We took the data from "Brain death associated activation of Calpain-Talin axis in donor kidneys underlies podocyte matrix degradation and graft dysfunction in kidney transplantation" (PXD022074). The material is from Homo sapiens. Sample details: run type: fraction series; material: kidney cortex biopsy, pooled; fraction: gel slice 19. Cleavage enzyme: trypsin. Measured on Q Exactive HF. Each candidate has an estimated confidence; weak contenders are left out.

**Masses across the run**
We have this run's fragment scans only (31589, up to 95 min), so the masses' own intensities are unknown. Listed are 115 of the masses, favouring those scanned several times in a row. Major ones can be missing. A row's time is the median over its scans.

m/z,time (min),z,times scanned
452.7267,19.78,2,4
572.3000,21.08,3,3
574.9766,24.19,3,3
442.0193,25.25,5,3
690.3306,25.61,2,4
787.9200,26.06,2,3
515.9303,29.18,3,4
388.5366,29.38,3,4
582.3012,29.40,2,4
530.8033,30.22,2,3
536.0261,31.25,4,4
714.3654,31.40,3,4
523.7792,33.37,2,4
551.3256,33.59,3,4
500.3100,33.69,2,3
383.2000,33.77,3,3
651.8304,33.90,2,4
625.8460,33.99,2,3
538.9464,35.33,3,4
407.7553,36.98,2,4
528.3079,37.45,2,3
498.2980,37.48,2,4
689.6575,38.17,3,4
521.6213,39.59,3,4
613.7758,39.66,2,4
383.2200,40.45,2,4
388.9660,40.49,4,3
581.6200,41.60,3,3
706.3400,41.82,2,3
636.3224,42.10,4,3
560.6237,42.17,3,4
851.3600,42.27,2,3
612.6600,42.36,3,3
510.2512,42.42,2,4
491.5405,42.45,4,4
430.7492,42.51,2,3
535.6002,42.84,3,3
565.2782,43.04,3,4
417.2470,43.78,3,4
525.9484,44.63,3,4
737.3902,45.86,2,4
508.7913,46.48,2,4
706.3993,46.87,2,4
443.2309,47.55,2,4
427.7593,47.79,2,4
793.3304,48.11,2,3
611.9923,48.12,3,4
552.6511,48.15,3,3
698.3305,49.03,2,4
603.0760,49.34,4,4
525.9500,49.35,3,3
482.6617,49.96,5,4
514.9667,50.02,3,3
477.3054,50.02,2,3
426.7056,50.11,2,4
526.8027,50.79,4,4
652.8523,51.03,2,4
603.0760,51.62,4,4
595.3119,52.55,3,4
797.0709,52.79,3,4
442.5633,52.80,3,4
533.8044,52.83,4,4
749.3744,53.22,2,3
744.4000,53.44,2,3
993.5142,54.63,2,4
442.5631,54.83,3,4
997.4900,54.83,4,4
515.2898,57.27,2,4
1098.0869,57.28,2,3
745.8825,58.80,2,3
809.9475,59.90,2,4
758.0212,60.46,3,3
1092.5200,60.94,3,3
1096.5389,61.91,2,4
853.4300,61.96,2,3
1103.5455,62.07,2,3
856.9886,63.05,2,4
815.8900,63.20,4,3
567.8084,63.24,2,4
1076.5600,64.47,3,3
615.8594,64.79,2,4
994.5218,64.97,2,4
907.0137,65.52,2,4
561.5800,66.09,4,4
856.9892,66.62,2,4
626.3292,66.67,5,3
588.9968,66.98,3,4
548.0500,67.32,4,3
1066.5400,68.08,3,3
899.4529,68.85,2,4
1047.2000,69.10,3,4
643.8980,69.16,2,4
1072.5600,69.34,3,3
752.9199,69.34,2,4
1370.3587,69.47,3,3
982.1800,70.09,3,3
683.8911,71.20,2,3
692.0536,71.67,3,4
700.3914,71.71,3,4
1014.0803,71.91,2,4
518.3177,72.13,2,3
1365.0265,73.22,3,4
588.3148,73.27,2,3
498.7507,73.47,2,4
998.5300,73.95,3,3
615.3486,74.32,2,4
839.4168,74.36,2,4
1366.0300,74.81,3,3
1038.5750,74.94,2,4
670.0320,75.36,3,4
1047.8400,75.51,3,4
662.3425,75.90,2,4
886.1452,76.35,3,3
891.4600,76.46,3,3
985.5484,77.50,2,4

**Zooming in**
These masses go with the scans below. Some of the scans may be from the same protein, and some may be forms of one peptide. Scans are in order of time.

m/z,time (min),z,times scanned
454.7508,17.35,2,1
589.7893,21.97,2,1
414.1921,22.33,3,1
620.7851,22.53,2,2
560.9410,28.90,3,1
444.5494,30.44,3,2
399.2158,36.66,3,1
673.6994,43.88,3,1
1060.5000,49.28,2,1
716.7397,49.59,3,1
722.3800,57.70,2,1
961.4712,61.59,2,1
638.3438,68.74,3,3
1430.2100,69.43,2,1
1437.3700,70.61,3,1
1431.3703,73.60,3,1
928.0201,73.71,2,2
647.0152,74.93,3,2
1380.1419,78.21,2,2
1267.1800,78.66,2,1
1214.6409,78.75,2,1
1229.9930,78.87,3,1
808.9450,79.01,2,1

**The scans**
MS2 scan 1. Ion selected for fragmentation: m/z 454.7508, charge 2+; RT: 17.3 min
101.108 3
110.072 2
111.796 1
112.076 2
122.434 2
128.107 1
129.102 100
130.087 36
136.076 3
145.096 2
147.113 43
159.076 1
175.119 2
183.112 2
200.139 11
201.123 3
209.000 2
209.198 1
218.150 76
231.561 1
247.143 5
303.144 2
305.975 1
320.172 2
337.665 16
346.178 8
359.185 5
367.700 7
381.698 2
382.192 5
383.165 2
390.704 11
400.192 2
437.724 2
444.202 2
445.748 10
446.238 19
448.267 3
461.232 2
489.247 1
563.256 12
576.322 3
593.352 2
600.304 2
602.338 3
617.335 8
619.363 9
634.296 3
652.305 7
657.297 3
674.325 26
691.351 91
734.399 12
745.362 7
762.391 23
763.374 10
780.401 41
Annotation:
  147.11 y1 +K
  218.15 y2 +A
  461.23 y4 +QD
  617.34 y5 +R
  780.40 y6 +Y
  390.70 y6++
  448.27 b3 +KYR
  576.32 b4 +Q
  691.35 b5 +D
  346.18 b5++
  762.39 b6 +A
  381.70 b6++
  129.10 y1-H2O
  130.09 y1-NH3
  200.14 y2-H2O
  201.12 y2-NH3
  600.30 y5-NH3
  763.37 y6-NH3
  382.19 y6-NH3++
  674.33 b5-NH3
  337.67 b5-NH3++
  745.36 b6-NH3
  101.11 a1
  734.40 a6
  445.75 p-H2O++
  446.24 p-NH3++
  320.17 int. YR
  400.19 int. RQD
  563.26 int. YRQD
  136.08 imm Y
Proposed sequence: KYRQDAK - very high
Source protein: Vesicle-trafficking protein SEC22b (SEC22B, O75396)

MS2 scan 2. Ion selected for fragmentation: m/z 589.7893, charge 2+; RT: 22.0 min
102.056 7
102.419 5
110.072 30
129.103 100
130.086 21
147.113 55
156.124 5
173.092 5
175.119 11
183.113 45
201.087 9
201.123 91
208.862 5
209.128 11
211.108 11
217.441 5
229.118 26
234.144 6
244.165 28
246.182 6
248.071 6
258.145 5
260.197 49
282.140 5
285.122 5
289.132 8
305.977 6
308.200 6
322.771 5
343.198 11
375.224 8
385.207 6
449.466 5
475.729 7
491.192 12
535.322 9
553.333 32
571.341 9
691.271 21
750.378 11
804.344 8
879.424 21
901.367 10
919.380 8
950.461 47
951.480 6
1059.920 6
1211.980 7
Annotation:
  147.11 y1 +K
  260.20 y2 +I
  375.22 y3 +D
  750.38 y6 +SC(+57.02)K
  879.42 y7 +E
  950.46 y8 +A
  475.73 y8++
  229.12 b2 +EV
  804.34 b7
  919.38 b8 +D
  129.10 y1-H2O
  130.09 y1-NH3
  211.11 b2-H2O
  282.14 b3-H2O
  901.37 b8-H2O
  102.06 a1
  201.12 a2
  173.09 int. AE-CO
  201.09 int. AE
  248.07 int. SC(+57.02)
  289.13 int. C(+57.02)K
  491.19 int. SC(+57.02)KD
Proposed sequence: EVAESC(+57.02)KDIK - very high
Source protein: Isocitrate dehydrogenase [NAD] subunit alpha, mitochondrial (IDH3A, P50213)

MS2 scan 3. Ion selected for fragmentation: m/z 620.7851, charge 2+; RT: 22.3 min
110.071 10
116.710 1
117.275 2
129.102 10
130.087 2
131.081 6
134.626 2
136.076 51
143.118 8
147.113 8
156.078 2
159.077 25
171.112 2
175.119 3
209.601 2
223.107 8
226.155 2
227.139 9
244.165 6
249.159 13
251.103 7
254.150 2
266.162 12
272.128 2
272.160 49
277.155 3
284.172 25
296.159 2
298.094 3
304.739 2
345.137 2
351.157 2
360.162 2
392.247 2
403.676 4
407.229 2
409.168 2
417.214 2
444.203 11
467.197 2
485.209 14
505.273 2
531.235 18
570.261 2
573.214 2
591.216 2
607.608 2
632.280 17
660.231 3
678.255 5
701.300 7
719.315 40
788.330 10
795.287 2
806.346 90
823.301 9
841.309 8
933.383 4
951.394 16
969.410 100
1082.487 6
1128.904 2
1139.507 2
Annotation:
  147.11 y1 +K
  284.17 y2 +H
  444.20 y3 +C(+57.02)
  531.24 y4 +S
  632.28 y5 +T
  719.32 y6 +S
  360.16 y6++
  806.35 y7 +S
  403.68 y7++
  969.41 y8 +Y
  485.21 y8++
  1082.49 y9 +I
  1139.51 y10 +G
  570.26 y10++
  159.08 b2 +TG
  272.16 b3 +I
  129.10 y1-H2O
  130.09 y1-NH3
  266.16 y2-H2O
  701.30 y6-H2O
  351.16 y6-H2O++
  788.33 y7-H2O
  951.39 y8-H2O
  254.15 b3-H2O
  417.21 b4-H2O
  131.08 a2
  244.17 a3
  143.12 int. GI-CO
  171.11 int. GI
  223.11 int. YS-CO
  249.16 int. IY-CO
  251.10 int. YS
  277.16 int. IY
  298.09 int. C(+57.02)H
  110.07 imm H
  136.08 imm Y
Proposed sequence: TGIYSSTSC(+57.02)HK - very high
Source protein: Pro-cathepsin H (CTSH, P09668)

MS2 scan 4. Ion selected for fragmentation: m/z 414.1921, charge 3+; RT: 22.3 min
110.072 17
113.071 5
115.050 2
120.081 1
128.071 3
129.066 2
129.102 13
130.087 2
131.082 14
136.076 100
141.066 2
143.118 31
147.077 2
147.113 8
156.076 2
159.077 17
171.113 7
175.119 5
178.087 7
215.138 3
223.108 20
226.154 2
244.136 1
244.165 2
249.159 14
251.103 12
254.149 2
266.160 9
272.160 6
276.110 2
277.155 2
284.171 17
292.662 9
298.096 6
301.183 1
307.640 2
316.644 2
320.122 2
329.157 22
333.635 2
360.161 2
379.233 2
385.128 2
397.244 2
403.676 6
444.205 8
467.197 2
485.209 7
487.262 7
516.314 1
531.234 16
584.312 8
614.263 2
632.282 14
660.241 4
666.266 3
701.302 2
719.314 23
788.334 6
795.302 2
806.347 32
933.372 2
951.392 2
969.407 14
The same neutral mass as scan 3, in a different charge state and at about the same time. Shared peaks include scan 3's y4, y5, y6, y6++, y7, y7++, y8 and y8++.
Annotation:
  147.11 y1 +K
  284.17 y2 +H
  444.21 y3 +C(+57.02)
  531.23 y4 +S
  632.28 y5 +T
  316.64 y5++
  719.31 y6 +S
  360.16 y6++
  806.35 y7 +S
  403.68 y7++
  969.41 y8 +Y
  485.21 y8++
  159.08 b2 +TG
  272.16 b3 +I
  129.10 y1-H2O
  130.09 y1-NH3
  266.16 y2-H2O
  307.64 y5-H2O++
  701.30 y6-H2O
  788.33 y7-H2O
  951.39 y8-H2O
  141.07 b2-H2O
  254.15 b3-H2O
  131.08 a2
  244.17 a3
  143.12 int. GI-CO
  171.11 int. GI
  223.11 int. YS-CO
  249.16 int. IY-CO
  251.10 int. YS
  277.16 int. IY
  298.10 int. C(+57.02)H
  385.13 int. SC(+57.02)H
  110.07 imm H
  136.08 imm Y
Proposed sequence: TGIYSSTSC(+57.02)HK - very high
Source protein: Pro-cathepsin H (CTSH, P09668)

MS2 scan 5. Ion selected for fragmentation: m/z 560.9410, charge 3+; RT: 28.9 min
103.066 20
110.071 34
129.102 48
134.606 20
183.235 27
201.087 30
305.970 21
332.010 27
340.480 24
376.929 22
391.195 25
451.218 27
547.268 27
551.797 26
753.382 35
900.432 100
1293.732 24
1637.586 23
Annotation: no assignments
Proposed sequence: no confident match

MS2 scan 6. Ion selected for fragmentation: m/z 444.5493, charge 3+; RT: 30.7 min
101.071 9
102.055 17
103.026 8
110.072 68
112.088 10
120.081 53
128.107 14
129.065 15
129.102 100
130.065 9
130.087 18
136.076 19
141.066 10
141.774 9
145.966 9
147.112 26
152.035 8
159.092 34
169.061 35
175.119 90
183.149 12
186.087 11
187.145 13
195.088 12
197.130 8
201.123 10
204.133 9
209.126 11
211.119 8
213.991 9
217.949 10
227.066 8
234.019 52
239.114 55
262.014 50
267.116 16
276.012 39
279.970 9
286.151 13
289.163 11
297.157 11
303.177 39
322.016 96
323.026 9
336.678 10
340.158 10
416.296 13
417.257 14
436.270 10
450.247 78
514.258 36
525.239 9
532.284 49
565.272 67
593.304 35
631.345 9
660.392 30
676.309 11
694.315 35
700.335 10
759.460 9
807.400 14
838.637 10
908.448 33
Annotation:
  175.12 y1 +R
  303.18 y2 +Q
  450.25 y3 +F
  565.27 y4 +D
  694.32 y5 +E
  807.40 y6 +L
  908.45 y7 +T
  186.09 b2 +GQ
  525.24 b5 +THT
  286.15 y2-NH3
  676.31 y5-H2O
  169.06 b2-NH3
  340.16 int. THT
  101.07 imm Q
  102.06 imm E
  110.07 imm H
  112.09 imm R-NH3
  120.08 imm F
Proposed sequence: GQTHTLEDFQR - very high
Source protein: 3-hydroxyacyl-CoA dehydrogenase type-2 (HSD17B10, Q99714)

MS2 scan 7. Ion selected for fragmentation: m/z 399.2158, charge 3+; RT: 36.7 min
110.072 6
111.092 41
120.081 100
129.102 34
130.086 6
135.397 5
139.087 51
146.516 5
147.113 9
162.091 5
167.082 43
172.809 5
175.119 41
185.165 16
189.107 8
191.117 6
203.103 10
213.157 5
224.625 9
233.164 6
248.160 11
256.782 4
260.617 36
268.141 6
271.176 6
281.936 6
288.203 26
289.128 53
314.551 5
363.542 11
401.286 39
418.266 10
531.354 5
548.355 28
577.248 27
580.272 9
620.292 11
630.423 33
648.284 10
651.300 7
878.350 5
Annotation:
  175.12 y1 +R
  288.20 y2 +I
  401.29 y3 +L
  548.36 y4 +F
  268.14 b2 +(-17.03)-QR
  203.10 b3++ +H
  260.62 b4++ +D
  577.25 b5 +G
  289.13 b5++
  648.28 b6 +A
  271.18 y2-NH3
  620.29 a6
  110.07 imm H
  120.08 imm F
Proposed sequence: (-17.03)-QRHDGAFLIR - very high
Source protein: Growth factor receptor-bound protein 2 (GRB2, P62993)

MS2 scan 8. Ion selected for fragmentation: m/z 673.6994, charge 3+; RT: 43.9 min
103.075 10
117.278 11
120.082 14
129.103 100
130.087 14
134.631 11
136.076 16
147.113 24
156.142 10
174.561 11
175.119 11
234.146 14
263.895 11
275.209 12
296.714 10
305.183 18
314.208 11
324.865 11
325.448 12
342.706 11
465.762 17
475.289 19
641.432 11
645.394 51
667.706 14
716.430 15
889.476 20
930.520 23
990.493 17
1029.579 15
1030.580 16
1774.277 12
Annotation:
  147.11 y1 +K
  234.15 y2 +S
  305.18 y3 +A
  475.29 y5 +AV
  716.43 y8 +AGI
  990.49 y10 +NC(+57.02)
  645.39 b6
  930.52 b9 +DVA
  465.76 b9++
  1029.58 b10 +V
  129.10 y1-H2O
  130.09 y1-NH3
  667.71 p-H2O+++
  120.08 imm F
  1030.58 b10 isotope
Proposed sequence: GKFGRVDVAVNC(+57.02)AGIAVASK - high
Source protein: 3-hydroxyacyl-CoA dehydrogenase type-2 (HSD17B10, Q99714)

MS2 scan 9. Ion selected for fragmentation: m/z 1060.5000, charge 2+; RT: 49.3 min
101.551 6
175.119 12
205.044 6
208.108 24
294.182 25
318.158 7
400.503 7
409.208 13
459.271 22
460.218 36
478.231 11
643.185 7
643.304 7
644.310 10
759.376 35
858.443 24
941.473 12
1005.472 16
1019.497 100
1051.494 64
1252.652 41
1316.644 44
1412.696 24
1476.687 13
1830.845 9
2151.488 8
Annotation:
  175.12 y1 +R
  459.27 y4 +GQV
  759.38 y7 +GQD
  858.44 y8 +V
  1005.47 y9 +M(+15.99)
  1316.64 y12 +PTI
  1476.69 y13 +C(+57.02)
  644.31 b6
  1412.70 y13-CH4SO
  208.11 b2-H2O
  409.21 b4-NH3
  1051.49 p-H2O++
Proposed sequence: QPLSSMC(+57.02)PTIM(+15.99)VGQDGQVR - high
Source protein: Glutathione hydrolase 1 proenzyme (GGT1, P19440) (or a close relative)

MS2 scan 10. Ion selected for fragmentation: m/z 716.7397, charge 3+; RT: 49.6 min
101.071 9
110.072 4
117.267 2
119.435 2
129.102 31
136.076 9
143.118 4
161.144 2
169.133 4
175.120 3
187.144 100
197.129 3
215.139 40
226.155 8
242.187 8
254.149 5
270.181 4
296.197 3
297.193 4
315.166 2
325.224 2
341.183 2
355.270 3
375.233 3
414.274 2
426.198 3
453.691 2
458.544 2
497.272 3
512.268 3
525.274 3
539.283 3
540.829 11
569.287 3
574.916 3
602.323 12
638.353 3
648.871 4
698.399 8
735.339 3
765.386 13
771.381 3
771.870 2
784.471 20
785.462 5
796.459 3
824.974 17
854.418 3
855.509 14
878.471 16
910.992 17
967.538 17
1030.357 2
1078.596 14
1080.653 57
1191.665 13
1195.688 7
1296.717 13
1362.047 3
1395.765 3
Annotation:
  175.12 y1 +R
  375.23 y3 +VT
  784.47 y7
  855.51 y8 +A
  1080.65 y10 +PK
  540.83 y10++
  1195.69 y11 +D
  1296.72 y12 +T
  648.87 y12++
  698.40 y13++ +V
  796.46 y15++ +PV
  824.97 y16++ +G
  910.99 y18++ +GD
  967.54 y19++ +L
  215.14 b2 +TL
  197.13 b2-H2O
  539.28 b6-H2O
  638.35 b13-H2O++
  878.47 b18-H2O++
  187.14 a2
  226.16 int. PK
  254.15 int. GPV
  296.20 int. PVV
  297.19 int. PKA
  341.18 int. DPK
  512.27 int. PVVTD
Proposed sequence: TLLGDGPVVTDPKAPNVVVTR - very high
Source protein: Rho GDP-dissociation inhibitor 2 (ARHGDIB, P52566)

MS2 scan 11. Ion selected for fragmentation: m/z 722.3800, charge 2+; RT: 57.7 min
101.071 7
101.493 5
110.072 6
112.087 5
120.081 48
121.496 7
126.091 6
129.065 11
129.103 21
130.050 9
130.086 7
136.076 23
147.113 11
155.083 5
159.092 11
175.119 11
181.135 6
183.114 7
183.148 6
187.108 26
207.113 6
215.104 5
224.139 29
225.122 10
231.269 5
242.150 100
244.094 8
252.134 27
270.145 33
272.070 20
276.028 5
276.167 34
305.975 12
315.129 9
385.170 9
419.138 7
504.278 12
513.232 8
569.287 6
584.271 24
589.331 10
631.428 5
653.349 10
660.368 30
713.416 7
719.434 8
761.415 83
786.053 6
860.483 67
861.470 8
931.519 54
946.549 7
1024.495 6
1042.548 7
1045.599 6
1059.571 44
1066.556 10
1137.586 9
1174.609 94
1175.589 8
Annotation:
  175.12 y1 +R
  276.17 y2 +T
  589.33 y5 +ALE
  660.37 y6 +A
  761.42 y7 +T
  860.48 y8 +V
  931.52 y9 +A
  1059.57 y10 +Q
  1174.61 y11 +D
  270.15 b2 +(+42.01)-NI
  385.17 b3 +D
  513.23 b4 +Q
  584.27 b5 +A
  1042.55 y10-NH3
  252.13 b2-H2O
  129.07 a1
  242.15 a2
  244.09 int. DQ
  315.13 int. DQA
  101.07 imm Q
  112.09 imm R-NH3
Proposed sequence: (+42.01)-NIDQAVTAALETR - moderate
Source protein: Glutathione hydrolase 1 proenzyme (GGT1, P19440) (or a close relative), if the peptide is right

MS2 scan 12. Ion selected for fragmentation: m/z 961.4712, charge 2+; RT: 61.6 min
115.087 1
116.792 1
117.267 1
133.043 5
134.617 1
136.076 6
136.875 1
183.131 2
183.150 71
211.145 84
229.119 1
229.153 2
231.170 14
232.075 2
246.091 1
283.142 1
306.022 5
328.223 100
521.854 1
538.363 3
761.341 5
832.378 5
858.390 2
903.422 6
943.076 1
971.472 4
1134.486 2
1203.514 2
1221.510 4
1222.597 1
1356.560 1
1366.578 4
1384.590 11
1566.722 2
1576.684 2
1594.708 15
Annotation:
  231.17 y2 +LV
  328.22 y3 +P
  538.36 y5 +PI
  761.34 b7
  832.38 b8 +A
  903.42 b9 +A
  1134.49 b11 +C(+57.02)A
  1221.51 b12 +S
  1384.59 b13 +Y
  1594.71 b15 +PI
  283.14 b3-NH3
  1203.51 b12-H2O
  1366.58 b13-H2O
  1576.68 b15-H2O
  1566.72 a15
  183.15 int. PI-CO
  211.15 int. PI
  232.08 int. AC(+57.02)
  246.09 int. NM
  133.04 imm C(cam)
  136.08 imm Y
Proposed sequence: GKNMC(+57.02)GLAAC(+57.02)ASYPIPLV - high
Source protein: Pro-cathepsin H (CTSH, P09668)

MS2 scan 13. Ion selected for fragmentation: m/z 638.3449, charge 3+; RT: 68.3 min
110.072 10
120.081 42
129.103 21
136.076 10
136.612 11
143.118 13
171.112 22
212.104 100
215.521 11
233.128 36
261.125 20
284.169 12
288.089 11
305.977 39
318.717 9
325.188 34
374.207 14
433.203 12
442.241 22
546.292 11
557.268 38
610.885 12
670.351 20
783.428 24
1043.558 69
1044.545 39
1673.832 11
Annotation:
  284.17 y2 +HK
  442.24 y4 +GT
  557.27 y5 +D
  670.35 y6 +I
  783.43 y7 +L
  1043.56 y9 +PY
  171.11 b2 +LG
  546.29 b5 +LDF
  129.10 y1-H2O
  143.12 a2
  212.10 int. PN
  233.13 int. PY-CO
  261.13 int. PY
  325.19 int. PNL
  374.21 int. LPY
  110.07 imm H
  120.08 imm F
  136.08 imm Y
Proposed sequence: LGLDFPNLPYLIDGTHK - very high
Source protein: Glutathione S-transferase Mu 2 (GSTM2, P28161)

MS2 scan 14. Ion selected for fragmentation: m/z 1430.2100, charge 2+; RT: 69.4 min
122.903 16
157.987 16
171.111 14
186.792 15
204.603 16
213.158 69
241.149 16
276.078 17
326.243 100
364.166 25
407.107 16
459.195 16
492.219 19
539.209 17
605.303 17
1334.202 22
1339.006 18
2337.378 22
Annotation:
  364.17 y3 +GC(+57.02)K
  492.22 y4 +Q
  605.30 y5 +I
  213.16 b2 +VI
  326.24 b3 +L
  459.20 int. IQGC(+57.02)
Proposed sequence: VILITPTPLC(+57.02)ETAWEEQC(+57.02)IIQGC(+57.02)K - low
Source protein: Isoamyl acetate-hydrolyzing esterase 1 homolog (IAH1, Q2TAA2), if the peptide is right

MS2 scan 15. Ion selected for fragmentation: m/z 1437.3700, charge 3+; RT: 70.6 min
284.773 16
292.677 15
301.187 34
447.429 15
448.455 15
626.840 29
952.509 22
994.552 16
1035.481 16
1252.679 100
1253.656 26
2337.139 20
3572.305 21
Annotation:
  301.19 y3 +PGK
  1252.68 y12
  626.84 y12++
Proposed sequence: VRSPVSGILFNNEM(+15.99)DDFSSPSITNEFGVPPSPANFIQPGK via the M+2 peak - very low; or VRSPVSGILFNNEM(+15.99)DDFSSPSITN(+0.98)EFGVPPSPANFIQPGK via the M+1 peak - very low; or VRSPVSGILFNN(+0.98)EM(+15.99)DDFSSPSITNEFGVPPSPANFIQPGK via the M+1 peak - very low; or VRSPVSGILFN(+0.98)NEM(+15.99)DDFSSPSITNEFGVPPSPANFIQPGK via the M+1 peak - very low
Source protein: Glutathione hydrolase 1 proenzyme (GGT1, P19440), if the peptide is right

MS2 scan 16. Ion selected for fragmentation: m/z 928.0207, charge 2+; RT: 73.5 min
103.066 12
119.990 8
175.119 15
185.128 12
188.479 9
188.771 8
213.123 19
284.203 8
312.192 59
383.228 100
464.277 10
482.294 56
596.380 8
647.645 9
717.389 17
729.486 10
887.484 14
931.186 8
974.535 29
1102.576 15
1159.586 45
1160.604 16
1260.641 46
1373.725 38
Annotation:
  175.12 y1 +R
  717.39 y7
  887.48 y9 +GL
  974.54 y10 +S
  1102.58 y12 +GA
  1159.59 y13 +G
  1260.64 y14 +T
  1373.73 y15 +I
  213.12 b2 +(+42.01)-GL
  312.19 b3 +V
  383.23 b4 +A
  482.29 b5 +V
  464.28 b5-H2O
  185.13 a2
Proposed sequence: (+42.01)-GLVAVITGGASGLGLATAER - high
Source protein: 3-hydroxyacyl-CoA dehydrogenase type-2 (HSD17B10, Q99714)

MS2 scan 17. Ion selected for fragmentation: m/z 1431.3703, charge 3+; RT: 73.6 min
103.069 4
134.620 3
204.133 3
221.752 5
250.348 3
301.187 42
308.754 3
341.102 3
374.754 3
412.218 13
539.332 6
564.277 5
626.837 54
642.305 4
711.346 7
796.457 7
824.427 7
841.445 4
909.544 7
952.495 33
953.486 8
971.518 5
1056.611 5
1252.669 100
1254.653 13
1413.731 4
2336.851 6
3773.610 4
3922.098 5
Annotation:
  204.13 y2 +GK
  301.19 y3 +P
  971.52 y9
  1252.67 y12 +PPS
  626.84 y12++
  539.33 b5
  796.46 b8 +SGI
  909.54 b9 +L
  1056.61 b10 +F
  1413.73 b13 +NNE
  412.22 y4-NH3
  564.28 int. PPSPAN
  642.31 int. PSITNE
Proposed sequence: VRSPVSGILFNNEMDDFSSPSITNEFGVPPSPANFIQPGK - low
Source protein: Glutathione hydrolase 1 proenzyme (GGT1, P19440), if the peptide is right

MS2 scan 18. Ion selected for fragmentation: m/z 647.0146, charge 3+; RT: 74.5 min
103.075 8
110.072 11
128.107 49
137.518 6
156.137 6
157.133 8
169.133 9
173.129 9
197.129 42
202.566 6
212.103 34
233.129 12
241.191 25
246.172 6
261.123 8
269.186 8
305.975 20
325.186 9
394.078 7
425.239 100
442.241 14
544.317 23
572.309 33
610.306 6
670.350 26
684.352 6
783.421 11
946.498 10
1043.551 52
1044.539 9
Relative to scan 13, this peptide measures about 26.01 Da heavier. Shared peaks include that scan's y4, y6 and y9. Shifted by that mass: scan 13's b5 to 572.31.
Annotation:
  442.24 y4
  670.35 y6 +ID
  946.50 y8 +YL
  1043.55 y9 +P
  197.13 b2 +(+26.02)-LG
  425.24 b4 +LD
  572.31 b5 +F
  169.13 a2
  212.10 int. PN
  233.13 int. PY-CO
  261.12 int. PY
  325.19 int. PNL
  110.07 imm H
Proposed sequence: (+26.02)-LGLDFPNLPYLIDGTHK - high
Source protein: Glutathione S-transferase Mu 2 (GSTM2, P28161)

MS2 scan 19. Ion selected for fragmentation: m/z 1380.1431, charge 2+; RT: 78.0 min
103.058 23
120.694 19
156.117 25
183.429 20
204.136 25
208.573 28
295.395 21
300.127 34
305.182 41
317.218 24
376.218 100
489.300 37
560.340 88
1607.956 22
Annotation:
  204.14 y2 +GK
  305.18 y3 +T
  376.22 y4 +A
  489.30 y5 +I
  560.34 y6 +A
  300.13 b3 +NQG
Proposed sequence: NQGAC(+57.02)GSC(+57.02)WTFSTTGALESAIAIATGK - low
Source protein: Pro-cathepsin H (CTSH, P09668), if the peptide is right

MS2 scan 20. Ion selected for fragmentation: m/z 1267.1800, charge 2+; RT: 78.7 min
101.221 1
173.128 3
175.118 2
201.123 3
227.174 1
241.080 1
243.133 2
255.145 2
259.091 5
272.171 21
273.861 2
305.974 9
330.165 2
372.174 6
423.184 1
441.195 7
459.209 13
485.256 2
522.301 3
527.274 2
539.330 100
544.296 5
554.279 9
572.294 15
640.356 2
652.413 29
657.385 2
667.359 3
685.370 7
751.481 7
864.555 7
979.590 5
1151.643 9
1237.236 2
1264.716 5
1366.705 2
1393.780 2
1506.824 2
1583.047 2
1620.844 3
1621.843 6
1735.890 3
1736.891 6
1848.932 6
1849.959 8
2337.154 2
Annotation:
  175.12 y1 +R
  272.17 y2 +P
  539.33 y5 +PGL
  652.41 y6 +L
  751.48 y7 +V
  979.59 y9 +DL
  1151.64 y11 +GD
  1264.72 y12 +L
  1506.82 y14 +NQ
  1735.89 y16 +DN
  201.12 b2 +SL
  330.17 b3 +E
  459.21 b4 +E
  572.29 b5 +L
  685.37 b6 +I
  255.15 y2-NH3
  522.30 y5-NH3
  441.20 b4-H2O
  554.28 b5-H2O
  667.36 b6-H2O
  173.13 a2
  544.30 a5
  227.17 int. LI
  241.08 int. EE-H2O
  243.13 int. LE
  259.09 int. EE
  372.17 int. LEE
  485.26 int. LEEL
Proposed sequence: SLEELILDNNQLGDDLVLPGLPR - very high
Source protein: Leucine-rich melanocyte differentiation-associated protein (LRMDA, Q9H2I8)

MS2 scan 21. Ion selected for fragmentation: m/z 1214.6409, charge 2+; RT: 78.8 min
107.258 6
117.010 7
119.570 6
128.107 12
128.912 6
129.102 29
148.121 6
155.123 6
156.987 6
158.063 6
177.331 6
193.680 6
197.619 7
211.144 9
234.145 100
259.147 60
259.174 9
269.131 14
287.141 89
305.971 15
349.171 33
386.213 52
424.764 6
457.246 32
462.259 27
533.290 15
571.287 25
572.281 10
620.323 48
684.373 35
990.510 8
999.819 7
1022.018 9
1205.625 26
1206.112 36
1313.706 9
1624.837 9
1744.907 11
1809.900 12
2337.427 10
Annotation:
  234.15 y2 +SK
  349.17 y3 +D
  462.26 y4 +L
  533.29 y5 +A
  620.32 y6 +S
  990.51 y10
  1744.91 y16
  287.14 b2 +(+42.01)-IM
  386.21 b3 +V
  457.25 b4 +A
  571.29 b5 +N
  684.37 b6 +I
  1624.84 b14
  129.10 y1-H2O
  269.13 b2-H2O
  128.11 a1
  259.15 a2
  1205.63 p-H2O++
  1206.11 p-NH3++
Proposed sequence: (+42.01)-IMVANIEEVLQRGEALSALDSK - high
Source protein: Vesicle-trafficking protein SEC22b (SEC22B, O75396)

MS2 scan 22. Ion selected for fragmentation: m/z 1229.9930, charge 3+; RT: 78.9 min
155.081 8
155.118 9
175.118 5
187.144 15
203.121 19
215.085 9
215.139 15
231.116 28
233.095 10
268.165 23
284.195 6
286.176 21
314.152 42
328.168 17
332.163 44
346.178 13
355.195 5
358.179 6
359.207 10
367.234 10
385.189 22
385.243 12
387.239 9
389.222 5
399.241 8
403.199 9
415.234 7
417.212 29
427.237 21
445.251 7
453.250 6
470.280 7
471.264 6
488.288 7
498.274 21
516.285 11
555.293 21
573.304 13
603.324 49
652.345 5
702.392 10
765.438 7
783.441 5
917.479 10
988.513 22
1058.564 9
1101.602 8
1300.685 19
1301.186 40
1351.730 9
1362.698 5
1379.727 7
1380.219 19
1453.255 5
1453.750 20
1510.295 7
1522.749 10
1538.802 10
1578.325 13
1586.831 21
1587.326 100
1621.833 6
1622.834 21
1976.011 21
Annotation:
  175.12 y1 +R
  359.21 y3 +PS
  603.32 y5 +PF
  702.39 y6 +V
  917.48 y8 +SQ
  988.51 y9 +A
  1101.60 y10 +L
  1362.70 y12 +NF
  1522.75 y13 +C(+57.02)
  1621.83 y14 +V
  1976.01 y17 +PEK
  1300.69 y23++
  1379.73 y25++ +GT
  1453.26 y26++ +F
  1586.83 y29++ +PGL
  231.12 b2 +VM
  332.16 b3 +T
  445.25 b4 +I
  516.29 b5 +A
  783.44 b8 +PGL
  1578.33 y29-NH3++
  314.15 b3-H2O
  427.24 b4-H2O
  498.27 b5-H2O
  652.35 b7-H2O
  765.44 b8-H2O
  203.12 a2
  488.29 a5
  155.08 int. PG
  187.14 int. TI-CO
  215.09 int. MT-H2O
  215.14 int. TI
  233.10 int. MT
  268.17 int. PGL
  286.18 int. TIA
  328.17 int. MTI-H2O
  346.18 int. MTI
  355.20 int. PEK
  403.20 int. FGTP
  415.23 int. PGLF
  573.30 int. PGLFGT
  1301.19 y23++ isotope
  1380.22 y25++ isotope
Proposed sequence: VMTIAPGLFGTPLLTSLPEKVC(+57.02)NFLASQVPFPSR - very high
Source protein: 3-hydroxyacyl-CoA dehydrogenase type-2 (HSD17B10, Q99714)

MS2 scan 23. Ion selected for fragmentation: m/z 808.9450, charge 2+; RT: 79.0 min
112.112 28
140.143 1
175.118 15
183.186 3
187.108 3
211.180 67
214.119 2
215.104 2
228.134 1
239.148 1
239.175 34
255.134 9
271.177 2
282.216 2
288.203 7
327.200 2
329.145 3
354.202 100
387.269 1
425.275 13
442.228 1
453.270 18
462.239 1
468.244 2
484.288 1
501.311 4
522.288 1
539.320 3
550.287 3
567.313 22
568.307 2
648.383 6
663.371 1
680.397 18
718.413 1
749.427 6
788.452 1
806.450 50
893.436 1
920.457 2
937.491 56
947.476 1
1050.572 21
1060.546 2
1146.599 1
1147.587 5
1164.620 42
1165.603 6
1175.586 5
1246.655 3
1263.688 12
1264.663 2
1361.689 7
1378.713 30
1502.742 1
Annotation:
  175.12 y1 +R
  288.20 y2 +I
  387.27 y3 +V
  501.31 y4 +N
  648.38 y5 +F
  749.43 y6 +T
  806.45 y7 +G
  937.49 y8 +M
  1050.57 y9 +L
  1164.62 y10 +N
  1263.69 y11 +V
  1378.71 y12 +D
  239.18 b2 +(+26.02)-VL
  354.20 b3 +D
  453.27 b4 +V
  567.31 b5 +N
  680.40 b6 +L
  271.18 y2-NH3
  484.29 y4-NH3
  920.46 y8-NH3
  1146.60 y10-H2O
  1147.59 y10-NH3
  1246.66 y11-NH3
  1361.69 y12-NH3
  550.29 b5-NH3
  663.37 b6-NH3
  211.18 a2
  425.28 a4
  539.32 a5
  187.11 int. DV-CO
  214.12 int. VN
  215.10 int. DV
  228.13 int. NL
  327.20 int. VNL
  329.15 int. DVN
  442.23 int. LDVN
Proposed sequence: (+26.02)-VLDVNLMGTFNVIR - high
Source protein: 3-hydroxyacyl-CoA dehydrogenase type-2 (HSD17B10, Q99714)

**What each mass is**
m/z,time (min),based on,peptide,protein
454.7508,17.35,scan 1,KYRQDAK,SEC22B
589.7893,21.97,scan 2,EVAESC(+57.02)KDIK,IDH3A
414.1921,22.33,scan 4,TGIYSSTSC(+57.02)HK,CTSH
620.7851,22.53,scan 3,TGIYSSTSC(+57.02)HK,CTSH
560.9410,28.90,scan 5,unassigned,-
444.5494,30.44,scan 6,GQTHTLEDFQR,HSD17B10
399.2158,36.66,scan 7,(-17.03)-QRHDGAFLIR,GRB2
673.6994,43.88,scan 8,GKFGRVDVAVNC(+57.02)AGIAVASK,HSD17B10
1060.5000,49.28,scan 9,QPLSSMC(+57.02)PTIM(+15.99)VGQDGQVR,GGT1 (or a close relative)
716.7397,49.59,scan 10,TLLGDGPVVTDPKAPNVVVTR,ARHGDIB
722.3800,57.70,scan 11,(+42.01)-NIDQAVTAALETR (uncertain),"GGT1 (or a close relative), if the peptide is right"
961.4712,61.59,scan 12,GKNMC(+57.02)GLAAC(+57.02)ASYPIPLV,CTSH
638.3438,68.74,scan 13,LGLDFPNLPYLIDGTHK,GSTM2
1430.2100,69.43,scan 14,VILITPTPLC(+57.02)ETAWEEQC(+57.02)IIQGC(+57.02)K (uncertain),"IAH1, if the peptide is right"
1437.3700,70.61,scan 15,VRSPVSGILFNNEM(+15.99)DDFSSPSITNEFGVPPSPANFIQPGK via the M+2 peak (only a guess),"GGT1, if the peptide is right"
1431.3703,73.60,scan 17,VRSPVSGILFNNEMDDFSSPSITNEFGVPPSPANFIQPGK (uncertain),"GGT1, if the peptide is right"
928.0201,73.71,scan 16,(+42.01)-GLVAVITGGASGLGLATAER,HSD17B10
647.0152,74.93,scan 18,(+26.02)-LGLDFPNLPYLIDGTHK,GSTM2
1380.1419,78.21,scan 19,NQGAC(+57.02)GSC(+57.02)WTFSTTGALESAIAIATGK (uncertain),"CTSH, if the peptide is right"
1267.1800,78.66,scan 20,SLEELILDNNQLGDDLVLPGLPR,LRMDA
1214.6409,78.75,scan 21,(+42.01)-IMVANIEEVLQRGEALSALDSK,SEC22B
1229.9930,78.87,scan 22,VMTIAPGLFGTPLLTSLPEKVC(+57.02)NFLASQVPFPSR,HSD17B10
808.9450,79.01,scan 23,(+26.02)-VLDVNLMGTFNVIR,HSD17B10

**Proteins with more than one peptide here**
- Scans 1 and 21: 2 peptides of Vesicle-trafficking protein SEC22b (SEC22B, O75396). These scans cover residues 148-169 and 179-185 of its 215 residues.
- Scans 3, 4 and 12: 2 peptides of Pro-cathepsin H (CTSH, P09668). These scans cover residues 264-274 and 318-335 of its 335 residues. Scan 19 may belong here too.
- Scans 6, 8, 16, 22 and 23: 5 peptides of 3-hydroxyacyl-CoA dehydrogenase type-2 (HSD17B10, Q99714). These scans cover residues 10-29, 80-99, 106-130 and 193-226 of its 261 residues.